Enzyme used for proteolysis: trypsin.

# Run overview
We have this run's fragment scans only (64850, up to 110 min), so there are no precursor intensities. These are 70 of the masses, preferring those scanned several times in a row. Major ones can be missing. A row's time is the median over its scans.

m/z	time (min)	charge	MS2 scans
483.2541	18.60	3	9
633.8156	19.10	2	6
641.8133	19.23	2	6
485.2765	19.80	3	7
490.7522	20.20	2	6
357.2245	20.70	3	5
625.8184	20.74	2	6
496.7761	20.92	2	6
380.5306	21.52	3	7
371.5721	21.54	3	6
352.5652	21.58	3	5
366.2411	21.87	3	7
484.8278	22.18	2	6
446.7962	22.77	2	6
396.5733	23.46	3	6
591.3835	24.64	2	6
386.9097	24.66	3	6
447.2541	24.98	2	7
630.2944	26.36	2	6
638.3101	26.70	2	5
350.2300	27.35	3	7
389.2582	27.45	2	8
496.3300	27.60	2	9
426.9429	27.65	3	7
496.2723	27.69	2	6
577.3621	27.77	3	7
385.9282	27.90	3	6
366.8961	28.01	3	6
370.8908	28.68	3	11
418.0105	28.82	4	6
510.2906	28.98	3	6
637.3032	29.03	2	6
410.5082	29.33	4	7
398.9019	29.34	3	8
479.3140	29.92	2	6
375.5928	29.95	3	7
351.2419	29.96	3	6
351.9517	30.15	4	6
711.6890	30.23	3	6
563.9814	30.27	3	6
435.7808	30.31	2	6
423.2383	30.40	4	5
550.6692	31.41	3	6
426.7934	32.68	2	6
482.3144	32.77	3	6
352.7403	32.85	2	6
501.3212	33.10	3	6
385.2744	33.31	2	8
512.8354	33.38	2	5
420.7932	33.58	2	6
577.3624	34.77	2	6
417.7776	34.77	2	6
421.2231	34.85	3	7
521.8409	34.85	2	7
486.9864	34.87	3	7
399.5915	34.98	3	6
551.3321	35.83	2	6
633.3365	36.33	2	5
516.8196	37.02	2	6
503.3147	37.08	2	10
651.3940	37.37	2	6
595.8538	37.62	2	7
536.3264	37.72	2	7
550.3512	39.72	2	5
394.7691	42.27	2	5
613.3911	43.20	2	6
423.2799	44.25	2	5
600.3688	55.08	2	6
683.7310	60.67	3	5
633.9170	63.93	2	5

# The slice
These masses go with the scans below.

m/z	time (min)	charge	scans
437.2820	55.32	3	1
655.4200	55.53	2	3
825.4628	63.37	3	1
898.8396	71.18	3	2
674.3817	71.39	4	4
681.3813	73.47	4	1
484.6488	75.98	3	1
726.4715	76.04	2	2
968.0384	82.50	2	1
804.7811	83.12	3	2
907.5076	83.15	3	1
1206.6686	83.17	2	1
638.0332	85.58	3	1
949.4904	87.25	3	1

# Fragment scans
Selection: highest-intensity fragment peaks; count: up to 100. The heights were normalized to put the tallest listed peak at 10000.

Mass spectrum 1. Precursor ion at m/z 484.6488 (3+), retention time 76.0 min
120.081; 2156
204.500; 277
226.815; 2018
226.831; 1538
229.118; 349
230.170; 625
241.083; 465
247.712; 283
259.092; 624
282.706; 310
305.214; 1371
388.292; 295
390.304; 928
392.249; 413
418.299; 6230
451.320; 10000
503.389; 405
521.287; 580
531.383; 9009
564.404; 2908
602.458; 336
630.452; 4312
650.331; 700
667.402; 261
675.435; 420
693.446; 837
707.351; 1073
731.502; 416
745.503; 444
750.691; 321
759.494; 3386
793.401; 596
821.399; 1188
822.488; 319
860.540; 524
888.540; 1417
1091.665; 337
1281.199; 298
Peptide call: [+304.2071]-LIVEEIK[+304.2071] - 99%
Fragment annotation:
229.12  internal VE
241.08  internal EE-18
259.09  internal EE
282.71  y2^2
305.21  cleaved tag
390.30  a1
418.30  b1
451.32  y1
503.39  a2
531.38  b2
564.40  y2
602.46  a3
630.45  b3
675.44  y3-18
693.45  y3
731.50  a4
759.49  b4
822.49  y4
860.54  a5
888.54  b5

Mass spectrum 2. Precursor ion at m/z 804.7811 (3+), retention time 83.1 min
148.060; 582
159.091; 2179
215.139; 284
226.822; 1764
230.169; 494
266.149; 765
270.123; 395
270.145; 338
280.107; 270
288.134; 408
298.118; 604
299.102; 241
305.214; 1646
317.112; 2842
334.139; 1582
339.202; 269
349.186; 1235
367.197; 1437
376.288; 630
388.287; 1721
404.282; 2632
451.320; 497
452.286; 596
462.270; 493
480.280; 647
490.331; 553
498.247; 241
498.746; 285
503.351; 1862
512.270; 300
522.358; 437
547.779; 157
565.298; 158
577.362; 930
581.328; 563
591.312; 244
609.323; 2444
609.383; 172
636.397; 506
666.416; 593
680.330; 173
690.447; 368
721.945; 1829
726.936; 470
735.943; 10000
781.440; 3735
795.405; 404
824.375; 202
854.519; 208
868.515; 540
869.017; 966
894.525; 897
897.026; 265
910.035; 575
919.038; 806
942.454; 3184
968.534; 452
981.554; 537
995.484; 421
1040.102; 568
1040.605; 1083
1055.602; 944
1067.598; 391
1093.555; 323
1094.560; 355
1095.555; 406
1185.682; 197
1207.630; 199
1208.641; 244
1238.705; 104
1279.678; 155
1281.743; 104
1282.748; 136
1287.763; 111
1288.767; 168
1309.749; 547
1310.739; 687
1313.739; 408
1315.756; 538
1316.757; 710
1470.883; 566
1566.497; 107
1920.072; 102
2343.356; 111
Peptide call: [+304.2071]-VVYDISGK[+304.2071]PPATIEWE - 99%
Fragment annotation:
148.06  y1
159.09  imm W
215.14  internal TI
266.15  internal PPA
270.15  internal PAT
305.21  cleaved tag
334.14  y2
367.20  internal PPAT
376.29  a1
404.28  b1
480.28  internal PPATI
490.33  internal GK[+304.2071]
503.35  b2
512.27  internal PATIE
577.36  internal SGK[+304.2071]
609.32  internal PPATIE
666.42  b3
690.45  internal ISGK[+304.2071]
726.94  b8-18^2
735.94  b8^2
781.44  b4
868.52  b11^2
869.02  b11^2 13C
894.53  b5
910.04  b12-18^2
919.04  b12^2
942.45  y8
981.55  b6
1040.10  b14^2
1040.61  b14^2 13C
1470.88  b8

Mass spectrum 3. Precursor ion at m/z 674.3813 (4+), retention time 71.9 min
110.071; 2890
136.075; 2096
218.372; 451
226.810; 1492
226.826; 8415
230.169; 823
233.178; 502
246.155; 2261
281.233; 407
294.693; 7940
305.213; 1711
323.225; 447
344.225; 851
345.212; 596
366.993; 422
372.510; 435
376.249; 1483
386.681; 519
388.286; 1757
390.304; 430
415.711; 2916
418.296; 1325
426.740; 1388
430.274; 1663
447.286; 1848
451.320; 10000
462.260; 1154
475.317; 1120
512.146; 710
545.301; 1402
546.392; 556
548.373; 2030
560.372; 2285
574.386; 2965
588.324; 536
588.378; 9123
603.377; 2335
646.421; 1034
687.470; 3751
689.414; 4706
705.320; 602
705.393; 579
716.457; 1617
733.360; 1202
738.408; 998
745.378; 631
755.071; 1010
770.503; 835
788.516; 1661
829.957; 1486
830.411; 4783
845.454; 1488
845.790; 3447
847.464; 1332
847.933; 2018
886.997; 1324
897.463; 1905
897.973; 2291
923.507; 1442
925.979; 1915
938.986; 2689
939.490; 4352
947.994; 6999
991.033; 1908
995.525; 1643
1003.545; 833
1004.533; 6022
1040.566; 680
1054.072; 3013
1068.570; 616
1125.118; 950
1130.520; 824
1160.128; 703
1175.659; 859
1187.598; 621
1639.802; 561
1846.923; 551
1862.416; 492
Peptide call: [+304.2071]-AAIEYAIANDRDSVTLVHK[+304.2071] - 99%
Fragment annotation:
110.07  imm H
136.08  imm Y
294.69  y2^2
305.21  cleaved tag
344.23  y3^2
376.25  b1
447.29  b2
451.32  y1
560.37  b3
588.38  y2
689.41  b4
829.96  y12^2
847.93  b13^2
897.46  b14^2
897.97  b14^2 13C
923.51  b6
938.99  b15-18^2
939.49  b15-17^2
947.99  b15^2
995.53  b16-18^2
1003.55  y15^2
1004.53  b16^2
1054.07  b17^2
1160.13  y18^2

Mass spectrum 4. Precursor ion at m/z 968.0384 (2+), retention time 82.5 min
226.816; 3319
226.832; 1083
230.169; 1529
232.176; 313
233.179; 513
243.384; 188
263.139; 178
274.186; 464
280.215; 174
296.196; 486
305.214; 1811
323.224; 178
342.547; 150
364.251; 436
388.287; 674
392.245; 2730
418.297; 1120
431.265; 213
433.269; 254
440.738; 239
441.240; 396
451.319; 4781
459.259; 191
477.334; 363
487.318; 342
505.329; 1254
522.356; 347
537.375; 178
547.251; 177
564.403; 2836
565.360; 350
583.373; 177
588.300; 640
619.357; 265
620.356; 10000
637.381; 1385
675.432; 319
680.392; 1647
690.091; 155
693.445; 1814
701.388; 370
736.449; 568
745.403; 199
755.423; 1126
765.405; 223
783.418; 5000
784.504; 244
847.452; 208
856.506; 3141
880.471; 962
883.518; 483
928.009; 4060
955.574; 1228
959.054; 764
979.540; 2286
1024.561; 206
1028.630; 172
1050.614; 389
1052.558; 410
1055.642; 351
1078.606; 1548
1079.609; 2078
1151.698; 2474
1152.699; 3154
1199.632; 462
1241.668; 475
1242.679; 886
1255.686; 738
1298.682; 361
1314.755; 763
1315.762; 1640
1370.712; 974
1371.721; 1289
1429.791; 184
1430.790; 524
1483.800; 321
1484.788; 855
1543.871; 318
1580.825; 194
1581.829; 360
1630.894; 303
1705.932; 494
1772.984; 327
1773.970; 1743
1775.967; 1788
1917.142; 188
Peptide call: [+304.2071]-LFN[+0.9840]GSEVFVGEK[+304.2071] - 99%
Fragment annotation:
305.21  cleaved tag
418.30  b1
451.32  y1
537.38  a2
565.36  b2
620.36  y3-17
637.38  y3
680.39  b3
736.45  y4
883.52  y5
1024.56  a7
1052.56  b7
1199.63  b8
1255.69  y9
1298.68  b9
1370.71  y10
1371.72  y10 13C

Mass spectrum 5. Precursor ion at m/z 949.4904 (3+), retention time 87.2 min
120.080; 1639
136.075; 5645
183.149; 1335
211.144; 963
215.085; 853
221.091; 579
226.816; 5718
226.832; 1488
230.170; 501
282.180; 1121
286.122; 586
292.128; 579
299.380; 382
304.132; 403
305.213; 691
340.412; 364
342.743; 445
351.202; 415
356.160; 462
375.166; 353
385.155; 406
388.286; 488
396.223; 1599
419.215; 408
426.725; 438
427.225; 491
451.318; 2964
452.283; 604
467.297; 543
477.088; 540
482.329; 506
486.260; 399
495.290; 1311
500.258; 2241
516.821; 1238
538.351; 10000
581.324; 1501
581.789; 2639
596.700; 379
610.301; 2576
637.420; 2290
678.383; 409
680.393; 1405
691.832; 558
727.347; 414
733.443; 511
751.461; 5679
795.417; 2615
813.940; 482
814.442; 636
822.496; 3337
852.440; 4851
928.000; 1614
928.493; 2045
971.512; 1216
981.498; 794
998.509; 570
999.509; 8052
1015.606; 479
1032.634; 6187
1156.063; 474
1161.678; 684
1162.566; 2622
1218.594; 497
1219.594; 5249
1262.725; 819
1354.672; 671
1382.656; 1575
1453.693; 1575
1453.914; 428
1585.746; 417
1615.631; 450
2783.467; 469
Peptide call: [+304.2071]-FEVDGFYGYAMTEPIANVSK[+304.2071] - 99%
Fragment annotation:
120.08  imm F
136.08  imm Y
183.15  internal PI-28
211.14  internal PI
221.09  internal YG
282.18  internal PIA
286.12  internal AMT-18
292.13  internal GYA
304.13  internal AMT
305.21  cleaved tag
396.22  internal PIAN
451.32  y1
452.28  b1
495.29  internal PIANV
516.82  y7^2
538.35  y2
581.32  b2
637.42  y3
680.39  b3
751.46  y4
795.42  b4
814.44  y12^2
822.50  y5
852.44  b5
971.51  a6
981.50  b6-18
999.51  b6
1015.61  y7-17
1032.63  y7
1161.68  y8
1162.57  b7
1219.59  b8
1262.73  y9
1382.66  b9
1453.69  b10

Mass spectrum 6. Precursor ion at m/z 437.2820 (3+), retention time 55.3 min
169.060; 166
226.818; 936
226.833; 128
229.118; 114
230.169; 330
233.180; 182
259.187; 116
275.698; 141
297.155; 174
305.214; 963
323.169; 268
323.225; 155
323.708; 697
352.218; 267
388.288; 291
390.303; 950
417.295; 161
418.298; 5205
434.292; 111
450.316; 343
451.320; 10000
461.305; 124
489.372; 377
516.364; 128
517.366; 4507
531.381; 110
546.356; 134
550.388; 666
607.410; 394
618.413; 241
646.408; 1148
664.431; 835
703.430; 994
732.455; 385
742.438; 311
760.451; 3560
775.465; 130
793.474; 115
Peptide call: [+304.2071]-LVEGGVK[+304.2071] - 65% / [+304.2071]-IVEGGVK[+304.2071] - 35%
I/L variants: identical fragment masses.
Fragment annotation, assuming the first:
229.12  internal VE
275.70  y2^2
305.21  cleaved tag
390.30  a1
418.30  b1
434.29  y1-17
451.32  y1
489.37  a2
517.37  b2
550.39  y2
607.41  y3
618.41  a3
646.41  b3
664.43  y4
703.43  b4
732.46  a5
742.44  b5-18
760.45  b5
775.47  y5-18
793.47  y5

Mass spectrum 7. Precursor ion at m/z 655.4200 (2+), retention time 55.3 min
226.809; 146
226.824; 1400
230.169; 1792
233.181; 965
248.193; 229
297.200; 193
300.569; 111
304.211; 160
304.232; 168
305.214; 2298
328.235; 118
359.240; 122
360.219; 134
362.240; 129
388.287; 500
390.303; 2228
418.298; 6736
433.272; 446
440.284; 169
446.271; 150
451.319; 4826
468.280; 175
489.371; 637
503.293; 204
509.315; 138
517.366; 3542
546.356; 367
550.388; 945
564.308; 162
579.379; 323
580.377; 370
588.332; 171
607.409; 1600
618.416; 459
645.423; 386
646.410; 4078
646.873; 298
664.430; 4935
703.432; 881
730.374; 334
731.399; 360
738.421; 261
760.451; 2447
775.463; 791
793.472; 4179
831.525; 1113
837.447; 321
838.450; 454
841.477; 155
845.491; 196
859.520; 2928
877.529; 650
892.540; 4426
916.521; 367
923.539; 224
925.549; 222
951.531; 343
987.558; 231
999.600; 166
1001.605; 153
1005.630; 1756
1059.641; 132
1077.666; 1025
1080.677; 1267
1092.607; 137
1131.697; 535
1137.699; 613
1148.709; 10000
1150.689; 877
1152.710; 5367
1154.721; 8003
Peptide call: [+304.2071]-LVEGGVK[+304.2071] - 65% / [+304.2071]-IVEGGVK[+304.2071] - 35%
I/L variants: identical fragment masses.
Fragment annotation, assuming the first:
305.21  cleaved tag
390.30  a1
418.30  b1
451.32  y1
489.37  a2
517.37  b2
550.39  y2
607.41  y3
618.42  a3
646.41  b3
664.43  y4
703.43  b4
760.45  b5
775.46  y5-18
793.47  y5
831.53  a6
859.52  b6
892.54  y6

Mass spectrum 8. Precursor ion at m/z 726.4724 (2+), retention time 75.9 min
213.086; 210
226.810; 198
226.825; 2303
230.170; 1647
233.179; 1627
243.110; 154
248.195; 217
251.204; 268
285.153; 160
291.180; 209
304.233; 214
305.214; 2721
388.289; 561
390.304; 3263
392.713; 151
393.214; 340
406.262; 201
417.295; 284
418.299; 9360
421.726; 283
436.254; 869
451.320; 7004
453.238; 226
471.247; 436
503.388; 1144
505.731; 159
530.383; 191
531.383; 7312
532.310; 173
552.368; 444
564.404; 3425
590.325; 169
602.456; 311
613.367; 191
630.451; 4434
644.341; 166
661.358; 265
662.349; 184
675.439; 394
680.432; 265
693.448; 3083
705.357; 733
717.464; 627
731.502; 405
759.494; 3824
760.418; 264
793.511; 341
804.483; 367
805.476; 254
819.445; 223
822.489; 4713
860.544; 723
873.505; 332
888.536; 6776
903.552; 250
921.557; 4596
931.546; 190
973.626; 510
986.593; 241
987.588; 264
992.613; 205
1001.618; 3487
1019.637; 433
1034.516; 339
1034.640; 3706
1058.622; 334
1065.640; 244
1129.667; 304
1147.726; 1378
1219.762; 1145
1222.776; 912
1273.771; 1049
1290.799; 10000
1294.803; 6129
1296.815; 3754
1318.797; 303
Same neutral mass as scan 1, at another charge and at about the same time. Shared peaks include that scan's b2, b3, b4, b5, y1, y2, y3 and y4.
Peptide call: [+304.2071]-LIVEEIK[+304.2071] - 99%
Fragment annotation:
305.21  cleaved tag
390.30  a1
418.30  b1
451.32  y1
471.25  internal IVEE
503.39  a2
531.38  b2
564.40  y2
602.46  a3
630.45  b3
675.44  y3-18
693.45  y3
717.46  prec-18^2
731.50  a4
759.49  b4
804.48  y4-18
822.49  y4
860.54  a5
888.54  b5
903.55  y5-18
921.56  y5
973.63  a6
1001.62  b6
1034.64  y6
Another precursor seems to contribute: [+304.2071]-MPGDLSEYSVIQTK[+304.2071] (3+, m/z 726.06): y2 552.37, b3 590.33, y3 680.43, b4 705.36, y4 793.51, b7 1034.52

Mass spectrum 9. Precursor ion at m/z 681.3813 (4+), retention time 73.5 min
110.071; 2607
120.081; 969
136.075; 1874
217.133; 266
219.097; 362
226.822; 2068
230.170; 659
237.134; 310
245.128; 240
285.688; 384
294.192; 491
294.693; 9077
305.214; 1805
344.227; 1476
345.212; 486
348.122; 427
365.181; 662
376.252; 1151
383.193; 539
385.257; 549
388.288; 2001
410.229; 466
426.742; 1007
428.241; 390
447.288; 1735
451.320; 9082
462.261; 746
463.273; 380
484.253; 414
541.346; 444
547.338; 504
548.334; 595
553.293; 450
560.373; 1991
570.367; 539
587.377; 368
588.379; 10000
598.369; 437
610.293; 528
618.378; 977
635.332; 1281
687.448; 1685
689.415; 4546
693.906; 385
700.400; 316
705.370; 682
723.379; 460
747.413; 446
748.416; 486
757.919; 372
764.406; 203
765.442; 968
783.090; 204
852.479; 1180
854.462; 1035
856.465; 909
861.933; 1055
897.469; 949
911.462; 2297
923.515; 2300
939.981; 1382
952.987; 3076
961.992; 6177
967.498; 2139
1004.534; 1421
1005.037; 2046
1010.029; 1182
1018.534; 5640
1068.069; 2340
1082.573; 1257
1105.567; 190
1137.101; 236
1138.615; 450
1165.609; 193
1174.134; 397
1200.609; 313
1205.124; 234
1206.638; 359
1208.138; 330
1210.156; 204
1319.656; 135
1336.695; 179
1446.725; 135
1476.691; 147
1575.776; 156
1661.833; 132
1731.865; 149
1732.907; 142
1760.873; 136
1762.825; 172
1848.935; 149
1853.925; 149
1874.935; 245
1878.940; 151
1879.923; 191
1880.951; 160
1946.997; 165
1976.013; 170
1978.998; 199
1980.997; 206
Relative to scan 3, the neutral mass is about 28.00 Da heavier. Recurring here: that scan's b2, b3, b4, b6, y1, y2, y2^2 and y3^2. Moved by the same mass, divided by the ion's charge: that scan's b13^2 to 861.93, b14^2 to 911.46, b15^2 to 961.99, b16^2 to 1018.53, b17^2 to 1068.07.
Peptide call: [+304.2071]-AAIEYAIANDRDS[+27.9949]VTLVHK[+304.2071] - 70% / [+304.2071]-AAIEYAIANDRDSVT[+27.9949]LVHK[+304.2071] - 15%
The site of the modification is ambiguous.
Fragment annotation, assuming the first:
110.07  imm H
136.08  imm Y
237.13  internal VH
294.69  y2^2
305.21  cleaved tag
344.23  y3^2
376.25  b1
447.29  b2
451.32  y1
560.37  b3
570.37  y2-18
588.38  y2
687.45  y3
689.42  b4
693.91  y9^2
783.09  y18^3
852.48  b5
861.93  b13^2
911.46  b14^2
923.52  b6
952.99  b15-18^2
961.99  b15^2
1010.03  b16-17^2
1018.53  b16^2
1068.07  b17^2
1138.62  y17^2
1165.61  y18-17^2
1174.13  y18^2
1336.70  b10

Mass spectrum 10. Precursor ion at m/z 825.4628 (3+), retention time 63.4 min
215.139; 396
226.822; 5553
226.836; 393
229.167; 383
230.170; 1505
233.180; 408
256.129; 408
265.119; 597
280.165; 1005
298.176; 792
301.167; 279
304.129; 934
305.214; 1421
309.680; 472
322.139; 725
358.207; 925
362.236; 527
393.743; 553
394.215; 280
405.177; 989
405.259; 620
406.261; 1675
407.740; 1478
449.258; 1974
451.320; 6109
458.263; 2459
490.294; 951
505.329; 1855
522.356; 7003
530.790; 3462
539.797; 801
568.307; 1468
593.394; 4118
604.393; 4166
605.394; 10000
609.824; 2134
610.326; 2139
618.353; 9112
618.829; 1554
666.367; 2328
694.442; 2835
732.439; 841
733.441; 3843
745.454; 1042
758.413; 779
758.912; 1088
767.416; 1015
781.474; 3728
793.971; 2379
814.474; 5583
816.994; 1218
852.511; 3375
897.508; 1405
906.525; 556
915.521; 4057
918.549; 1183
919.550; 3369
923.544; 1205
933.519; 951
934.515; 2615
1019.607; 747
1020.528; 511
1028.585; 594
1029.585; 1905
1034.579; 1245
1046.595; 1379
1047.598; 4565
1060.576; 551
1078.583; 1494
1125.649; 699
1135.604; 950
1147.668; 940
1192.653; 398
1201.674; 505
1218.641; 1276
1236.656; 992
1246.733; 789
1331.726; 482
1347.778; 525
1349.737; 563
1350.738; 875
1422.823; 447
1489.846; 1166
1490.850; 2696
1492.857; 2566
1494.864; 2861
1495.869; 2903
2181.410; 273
Peptide call: [+304.2071]-GQQPVTYGTLTTAASTAAK[+304.2071] - 99%
Fragment annotation:
280.17  internal PVT-18
298.18  internal PVT
304.13  internal TYG-18
305.21  cleaved tag
322.14  internal TYG
362.24  b1
451.32  y1
490.29  b2
505.33  y2-17
522.36  y2
593.39  y3
618.35  b3
694.44  y4
781.47  y5
814.47  b5
852.51  y6
897.51  b6-18
906.53  y7-17
915.52  b6
923.54  y7
1060.58  b7-18
1078.58  b7
1125.65  y9
1135.60  b8
1218.64  b9-18
1236.66  b9
1331.73  b10-18
1349.74  b10
1350.74  b10 13C

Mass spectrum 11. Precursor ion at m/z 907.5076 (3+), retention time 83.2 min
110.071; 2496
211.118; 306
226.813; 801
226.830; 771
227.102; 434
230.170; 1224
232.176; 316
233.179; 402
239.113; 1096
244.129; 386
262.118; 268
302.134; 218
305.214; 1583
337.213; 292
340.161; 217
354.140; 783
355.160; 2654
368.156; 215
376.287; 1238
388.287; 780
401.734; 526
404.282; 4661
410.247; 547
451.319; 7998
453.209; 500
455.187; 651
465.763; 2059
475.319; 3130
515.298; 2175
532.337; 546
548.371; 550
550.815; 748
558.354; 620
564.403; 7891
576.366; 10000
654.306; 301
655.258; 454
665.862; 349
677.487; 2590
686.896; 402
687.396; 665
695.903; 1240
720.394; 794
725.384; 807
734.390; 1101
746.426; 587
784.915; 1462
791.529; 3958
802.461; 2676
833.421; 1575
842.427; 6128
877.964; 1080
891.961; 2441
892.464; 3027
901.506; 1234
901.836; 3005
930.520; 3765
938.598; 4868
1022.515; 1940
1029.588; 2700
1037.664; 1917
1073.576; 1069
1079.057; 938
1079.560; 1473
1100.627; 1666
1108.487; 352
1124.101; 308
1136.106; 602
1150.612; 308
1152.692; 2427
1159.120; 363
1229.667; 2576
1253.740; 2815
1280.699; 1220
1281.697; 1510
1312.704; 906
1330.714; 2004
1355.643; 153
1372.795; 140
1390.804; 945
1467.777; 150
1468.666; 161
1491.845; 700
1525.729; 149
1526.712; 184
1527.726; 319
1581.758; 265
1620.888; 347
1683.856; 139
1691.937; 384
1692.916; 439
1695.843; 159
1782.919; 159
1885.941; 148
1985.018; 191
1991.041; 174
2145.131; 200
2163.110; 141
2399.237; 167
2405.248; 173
Peptide call: [+304.2071]-VATPEQVAETHTDVFNILK[+304.2071] - 99%
Fragment annotation:
110.07  imm H
211.12  internal TH-28
227.10  internal PE
239.11  internal TH
262.12  internal FN
302.13  internal AET
305.21  cleaved tag
340.16  internal THT
354.14  internal HTD
355.16  internal PEQ
368.16  internal ETH
376.29  a1
404.28  b1
451.32  y1
453.21  internal HTDV
455.19  internal THTD
475.32  b2
548.37  a3
558.35  b3-18
564.40  y2
576.37  b3
654.31  internal PEQVAE
677.49  y3
686.90  y9-18^2
687.40  y9-17^2
695.90  y9^2
725.38  b11-18^2
734.39  b11^2
746.43  y10^2
784.92  b12^2
791.53  y4
802.46  b5
833.42  b13-18^2
842.43  b13^2
891.96  b14^2
892.46  b14^2 13C
901.51  prec-18^3
901.84  prec-17^3
930.52  b6
938.60  y5
1022.52  b16^2
1029.59  b7
1037.66  y6
1079.06  b17^2
1079.56  b17^2 13C
1100.63  b8
1150.61  y18-17^2
1152.69  y7
1159.12  y18^2
1229.67  b9
1253.74  y8
1312.70  b10-18
1330.71  b10
1372.80  y9-18
1390.80  y9
1467.78  b11
1491.85  y10
1620.89  y11
1683.86  b13
1691.94  y12
1782.92  b14
2145.13  y16

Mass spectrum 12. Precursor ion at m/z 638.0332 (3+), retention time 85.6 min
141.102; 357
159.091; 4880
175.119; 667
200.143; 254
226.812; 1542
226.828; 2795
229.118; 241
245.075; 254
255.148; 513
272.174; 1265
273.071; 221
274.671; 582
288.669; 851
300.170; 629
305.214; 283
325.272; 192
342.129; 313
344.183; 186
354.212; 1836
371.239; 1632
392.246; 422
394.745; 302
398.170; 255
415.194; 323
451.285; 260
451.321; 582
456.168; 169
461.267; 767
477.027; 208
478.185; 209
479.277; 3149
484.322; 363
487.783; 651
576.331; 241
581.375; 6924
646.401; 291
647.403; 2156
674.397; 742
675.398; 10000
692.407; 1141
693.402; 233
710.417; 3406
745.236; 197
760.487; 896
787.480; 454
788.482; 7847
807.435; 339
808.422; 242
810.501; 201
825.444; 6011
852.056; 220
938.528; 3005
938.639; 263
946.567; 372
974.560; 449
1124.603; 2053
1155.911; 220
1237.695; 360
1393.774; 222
Peptide call: [+304.2071]-SSPVIWIDEPLPVR - 98%
Fragment annotation:
159.09  imm W
175.12  y1
229.12  internal ID
245.08  internal DE
272.17  internal IW-28
300.17  internal IW
305.21  cleaved tag
342.13  internal DEP
354.21  y3-17
371.24  y3
392.25  b1
415.19  internal WID
451.29  a2
461.27  b2-18
479.28  b2
484.32  y4
576.33  b3
581.38  y5
647.40  a4
675.40  b4
692.41  y6-18
710.42  y6
760.49  a5
788.48  b5
807.44  y7-18
808.42  y7-17
825.44  y7
938.53  y8
946.57  a6
974.56  b6
1124.60  y9
1237.70  y10

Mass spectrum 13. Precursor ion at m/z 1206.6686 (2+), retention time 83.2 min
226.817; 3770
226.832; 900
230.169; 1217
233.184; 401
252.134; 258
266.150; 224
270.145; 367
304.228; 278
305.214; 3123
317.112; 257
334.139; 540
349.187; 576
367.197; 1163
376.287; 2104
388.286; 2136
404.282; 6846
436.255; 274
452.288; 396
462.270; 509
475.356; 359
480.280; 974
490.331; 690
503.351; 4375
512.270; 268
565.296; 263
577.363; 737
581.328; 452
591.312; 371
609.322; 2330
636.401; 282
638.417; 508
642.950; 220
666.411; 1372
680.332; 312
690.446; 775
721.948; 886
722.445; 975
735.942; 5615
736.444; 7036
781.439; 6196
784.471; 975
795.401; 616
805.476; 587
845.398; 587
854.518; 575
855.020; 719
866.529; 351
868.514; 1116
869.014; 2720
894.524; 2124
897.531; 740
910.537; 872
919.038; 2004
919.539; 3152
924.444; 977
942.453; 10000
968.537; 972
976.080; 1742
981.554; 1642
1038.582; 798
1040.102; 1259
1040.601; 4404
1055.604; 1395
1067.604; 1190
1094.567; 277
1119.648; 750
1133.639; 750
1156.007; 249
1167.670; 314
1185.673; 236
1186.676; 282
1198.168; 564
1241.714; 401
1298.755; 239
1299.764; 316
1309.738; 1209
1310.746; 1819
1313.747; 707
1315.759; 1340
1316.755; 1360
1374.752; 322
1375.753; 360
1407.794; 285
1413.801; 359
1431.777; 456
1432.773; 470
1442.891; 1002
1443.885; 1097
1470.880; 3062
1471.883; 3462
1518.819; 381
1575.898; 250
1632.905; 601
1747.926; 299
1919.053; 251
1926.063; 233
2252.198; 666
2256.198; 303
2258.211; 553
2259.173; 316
The same neutral mass as scan 2, at another charge and at about the same time. The peaks in common include scan 2's b6, b8, b8^2, b11^2, b12^2, b14^2, y2 and y8.
Peptide call: [+304.2071]-VVYDISGK[+304.2071]PPATIEWE - 99%
Fragment annotation:
252.13  internal PAT-18
266.15  internal PPA
270.15  internal PAT
305.21  cleaved tag
334.14  y2
367.20  internal PPAT
376.29  a1
404.28  b1
475.36  a2
480.28  internal PPATI
490.33  internal GK[+304.2071]
503.35  b2
512.27  internal PATIE
577.36  internal SGK[+304.2071]
609.32  internal PPATIE
638.42  a3
666.41  b3
690.45  internal ISGK[+304.2071]
735.94  b8^2
736.44  b8^2 13C
781.44  b4
784.47  b9^2
845.40  y7
866.53  a5
868.51  b11^2
894.52  b5
919.04  b12^2
919.54  b12^2 13C
924.44  y8-18
942.45  y8
981.55  b6
1038.58  b7
1040.10  b14^2
1374.75  y9
1375.75  y9 13C
1431.78  y10
1432.77  y10 13C
1442.89  a8
1443.89  a8 13C
1470.88  b8
1471.88  b8 13C
1518.82  y11

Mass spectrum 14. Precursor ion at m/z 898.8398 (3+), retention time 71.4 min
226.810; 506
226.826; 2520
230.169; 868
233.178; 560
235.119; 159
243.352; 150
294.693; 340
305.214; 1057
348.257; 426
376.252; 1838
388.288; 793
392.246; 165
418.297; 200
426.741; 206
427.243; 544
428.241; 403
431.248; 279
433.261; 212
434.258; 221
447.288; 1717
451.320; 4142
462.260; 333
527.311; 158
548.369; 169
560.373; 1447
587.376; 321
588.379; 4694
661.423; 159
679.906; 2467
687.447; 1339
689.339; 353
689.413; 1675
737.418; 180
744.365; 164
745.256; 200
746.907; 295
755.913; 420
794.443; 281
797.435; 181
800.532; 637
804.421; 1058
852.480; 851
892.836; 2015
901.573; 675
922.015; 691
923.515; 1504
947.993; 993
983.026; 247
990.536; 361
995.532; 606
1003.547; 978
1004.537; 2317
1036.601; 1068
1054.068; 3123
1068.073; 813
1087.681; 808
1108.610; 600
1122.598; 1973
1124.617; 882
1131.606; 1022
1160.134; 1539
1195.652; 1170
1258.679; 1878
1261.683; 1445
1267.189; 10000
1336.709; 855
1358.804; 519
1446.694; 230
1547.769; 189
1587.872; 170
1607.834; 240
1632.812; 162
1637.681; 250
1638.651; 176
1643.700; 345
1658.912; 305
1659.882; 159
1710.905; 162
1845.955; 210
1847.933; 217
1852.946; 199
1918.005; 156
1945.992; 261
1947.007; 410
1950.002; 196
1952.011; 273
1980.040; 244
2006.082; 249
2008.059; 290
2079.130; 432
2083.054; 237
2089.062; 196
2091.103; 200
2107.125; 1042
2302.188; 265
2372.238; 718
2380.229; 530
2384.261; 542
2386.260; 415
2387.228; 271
The same neutral mass as scan 3, in a different charge state. The peaks in common include that scan's b15^2, b16^2, b17^2, y1, y2, y2^2, y15^2 and y18^2.
Peptide call: [+304.2071]-AAIEYAIANDRDSVTLVHK[+304.2071] - 99%
Fragment annotation:
294.69  y2^2
305.21  cleaved tag
348.26  a1
376.25  b1
447.29  b2
451.32  y1
560.37  b3
588.38  y2
661.42  a4
679.91  y9^2
687.45  y3
689.41  b4
737.42  y10^2
746.91  b11^2
794.44  y11^2
800.53  y4
804.42  b12^2
852.48  b5
892.84  prec-18^3
901.57  y5
922.02  y14^2
923.52  b6
947.99  b15^2
995.53  b16-18^2
1003.55  y15^2
1004.54  b16^2
1036.60  b7
1054.07  b17^2
1068.07  y16^2
1087.68  y7
1122.60  b18^2
1124.62  y17^2
1160.13  y18^2
1336.71  b10
1358.80  y9
1587.87  y11
1607.83  b12
1658.91  y12
2006.08  y15
2008.06  b16
2079.13  a17
2107.13  b17

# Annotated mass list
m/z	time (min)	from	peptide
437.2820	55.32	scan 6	[+304.2071]-LVEGGVK[+304.2071] (I or L uncertain)
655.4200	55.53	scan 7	[+304.2071]-LVEGGVK[+304.2071] (I or L uncertain)
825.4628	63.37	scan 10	[+304.2071]-GQQPVTYGTLTTAASTAAK[+304.2071]
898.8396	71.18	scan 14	[+304.2071]-AAIEYAIANDRDSVTLVHK[+304.2071]
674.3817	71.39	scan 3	[+304.2071]-AAIEYAIANDRDSVTLVHK[+304.2071]
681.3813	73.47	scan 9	[+304.2071]-AAIEYAIANDRDS[+27.9949]VTLVHK[+304.2071] (site uncertain)
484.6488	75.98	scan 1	[+304.2071]-LIVEEIK[+304.2071]
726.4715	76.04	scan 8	[+304.2071]-LIVEEIK[+304.2071]
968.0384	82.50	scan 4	[+304.2071]-LFN[+0.9840]GSEVFVGEK[+304.2071]
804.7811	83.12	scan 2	[+304.2071]-VVYDISGK[+304.2071]PPATIEWE
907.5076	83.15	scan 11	[+304.2071]-VATPEQVAETHTDVFNILK[+304.2071]
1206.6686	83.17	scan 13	[+304.2071]-VVYDISGK[+304.2071]PPATIEWE
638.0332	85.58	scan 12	[+304.2071]-SSPVIWIDEPLPVR
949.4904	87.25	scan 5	[+304.2071]-FEVDGFYGYAMTEPIANVSK[+304.2071]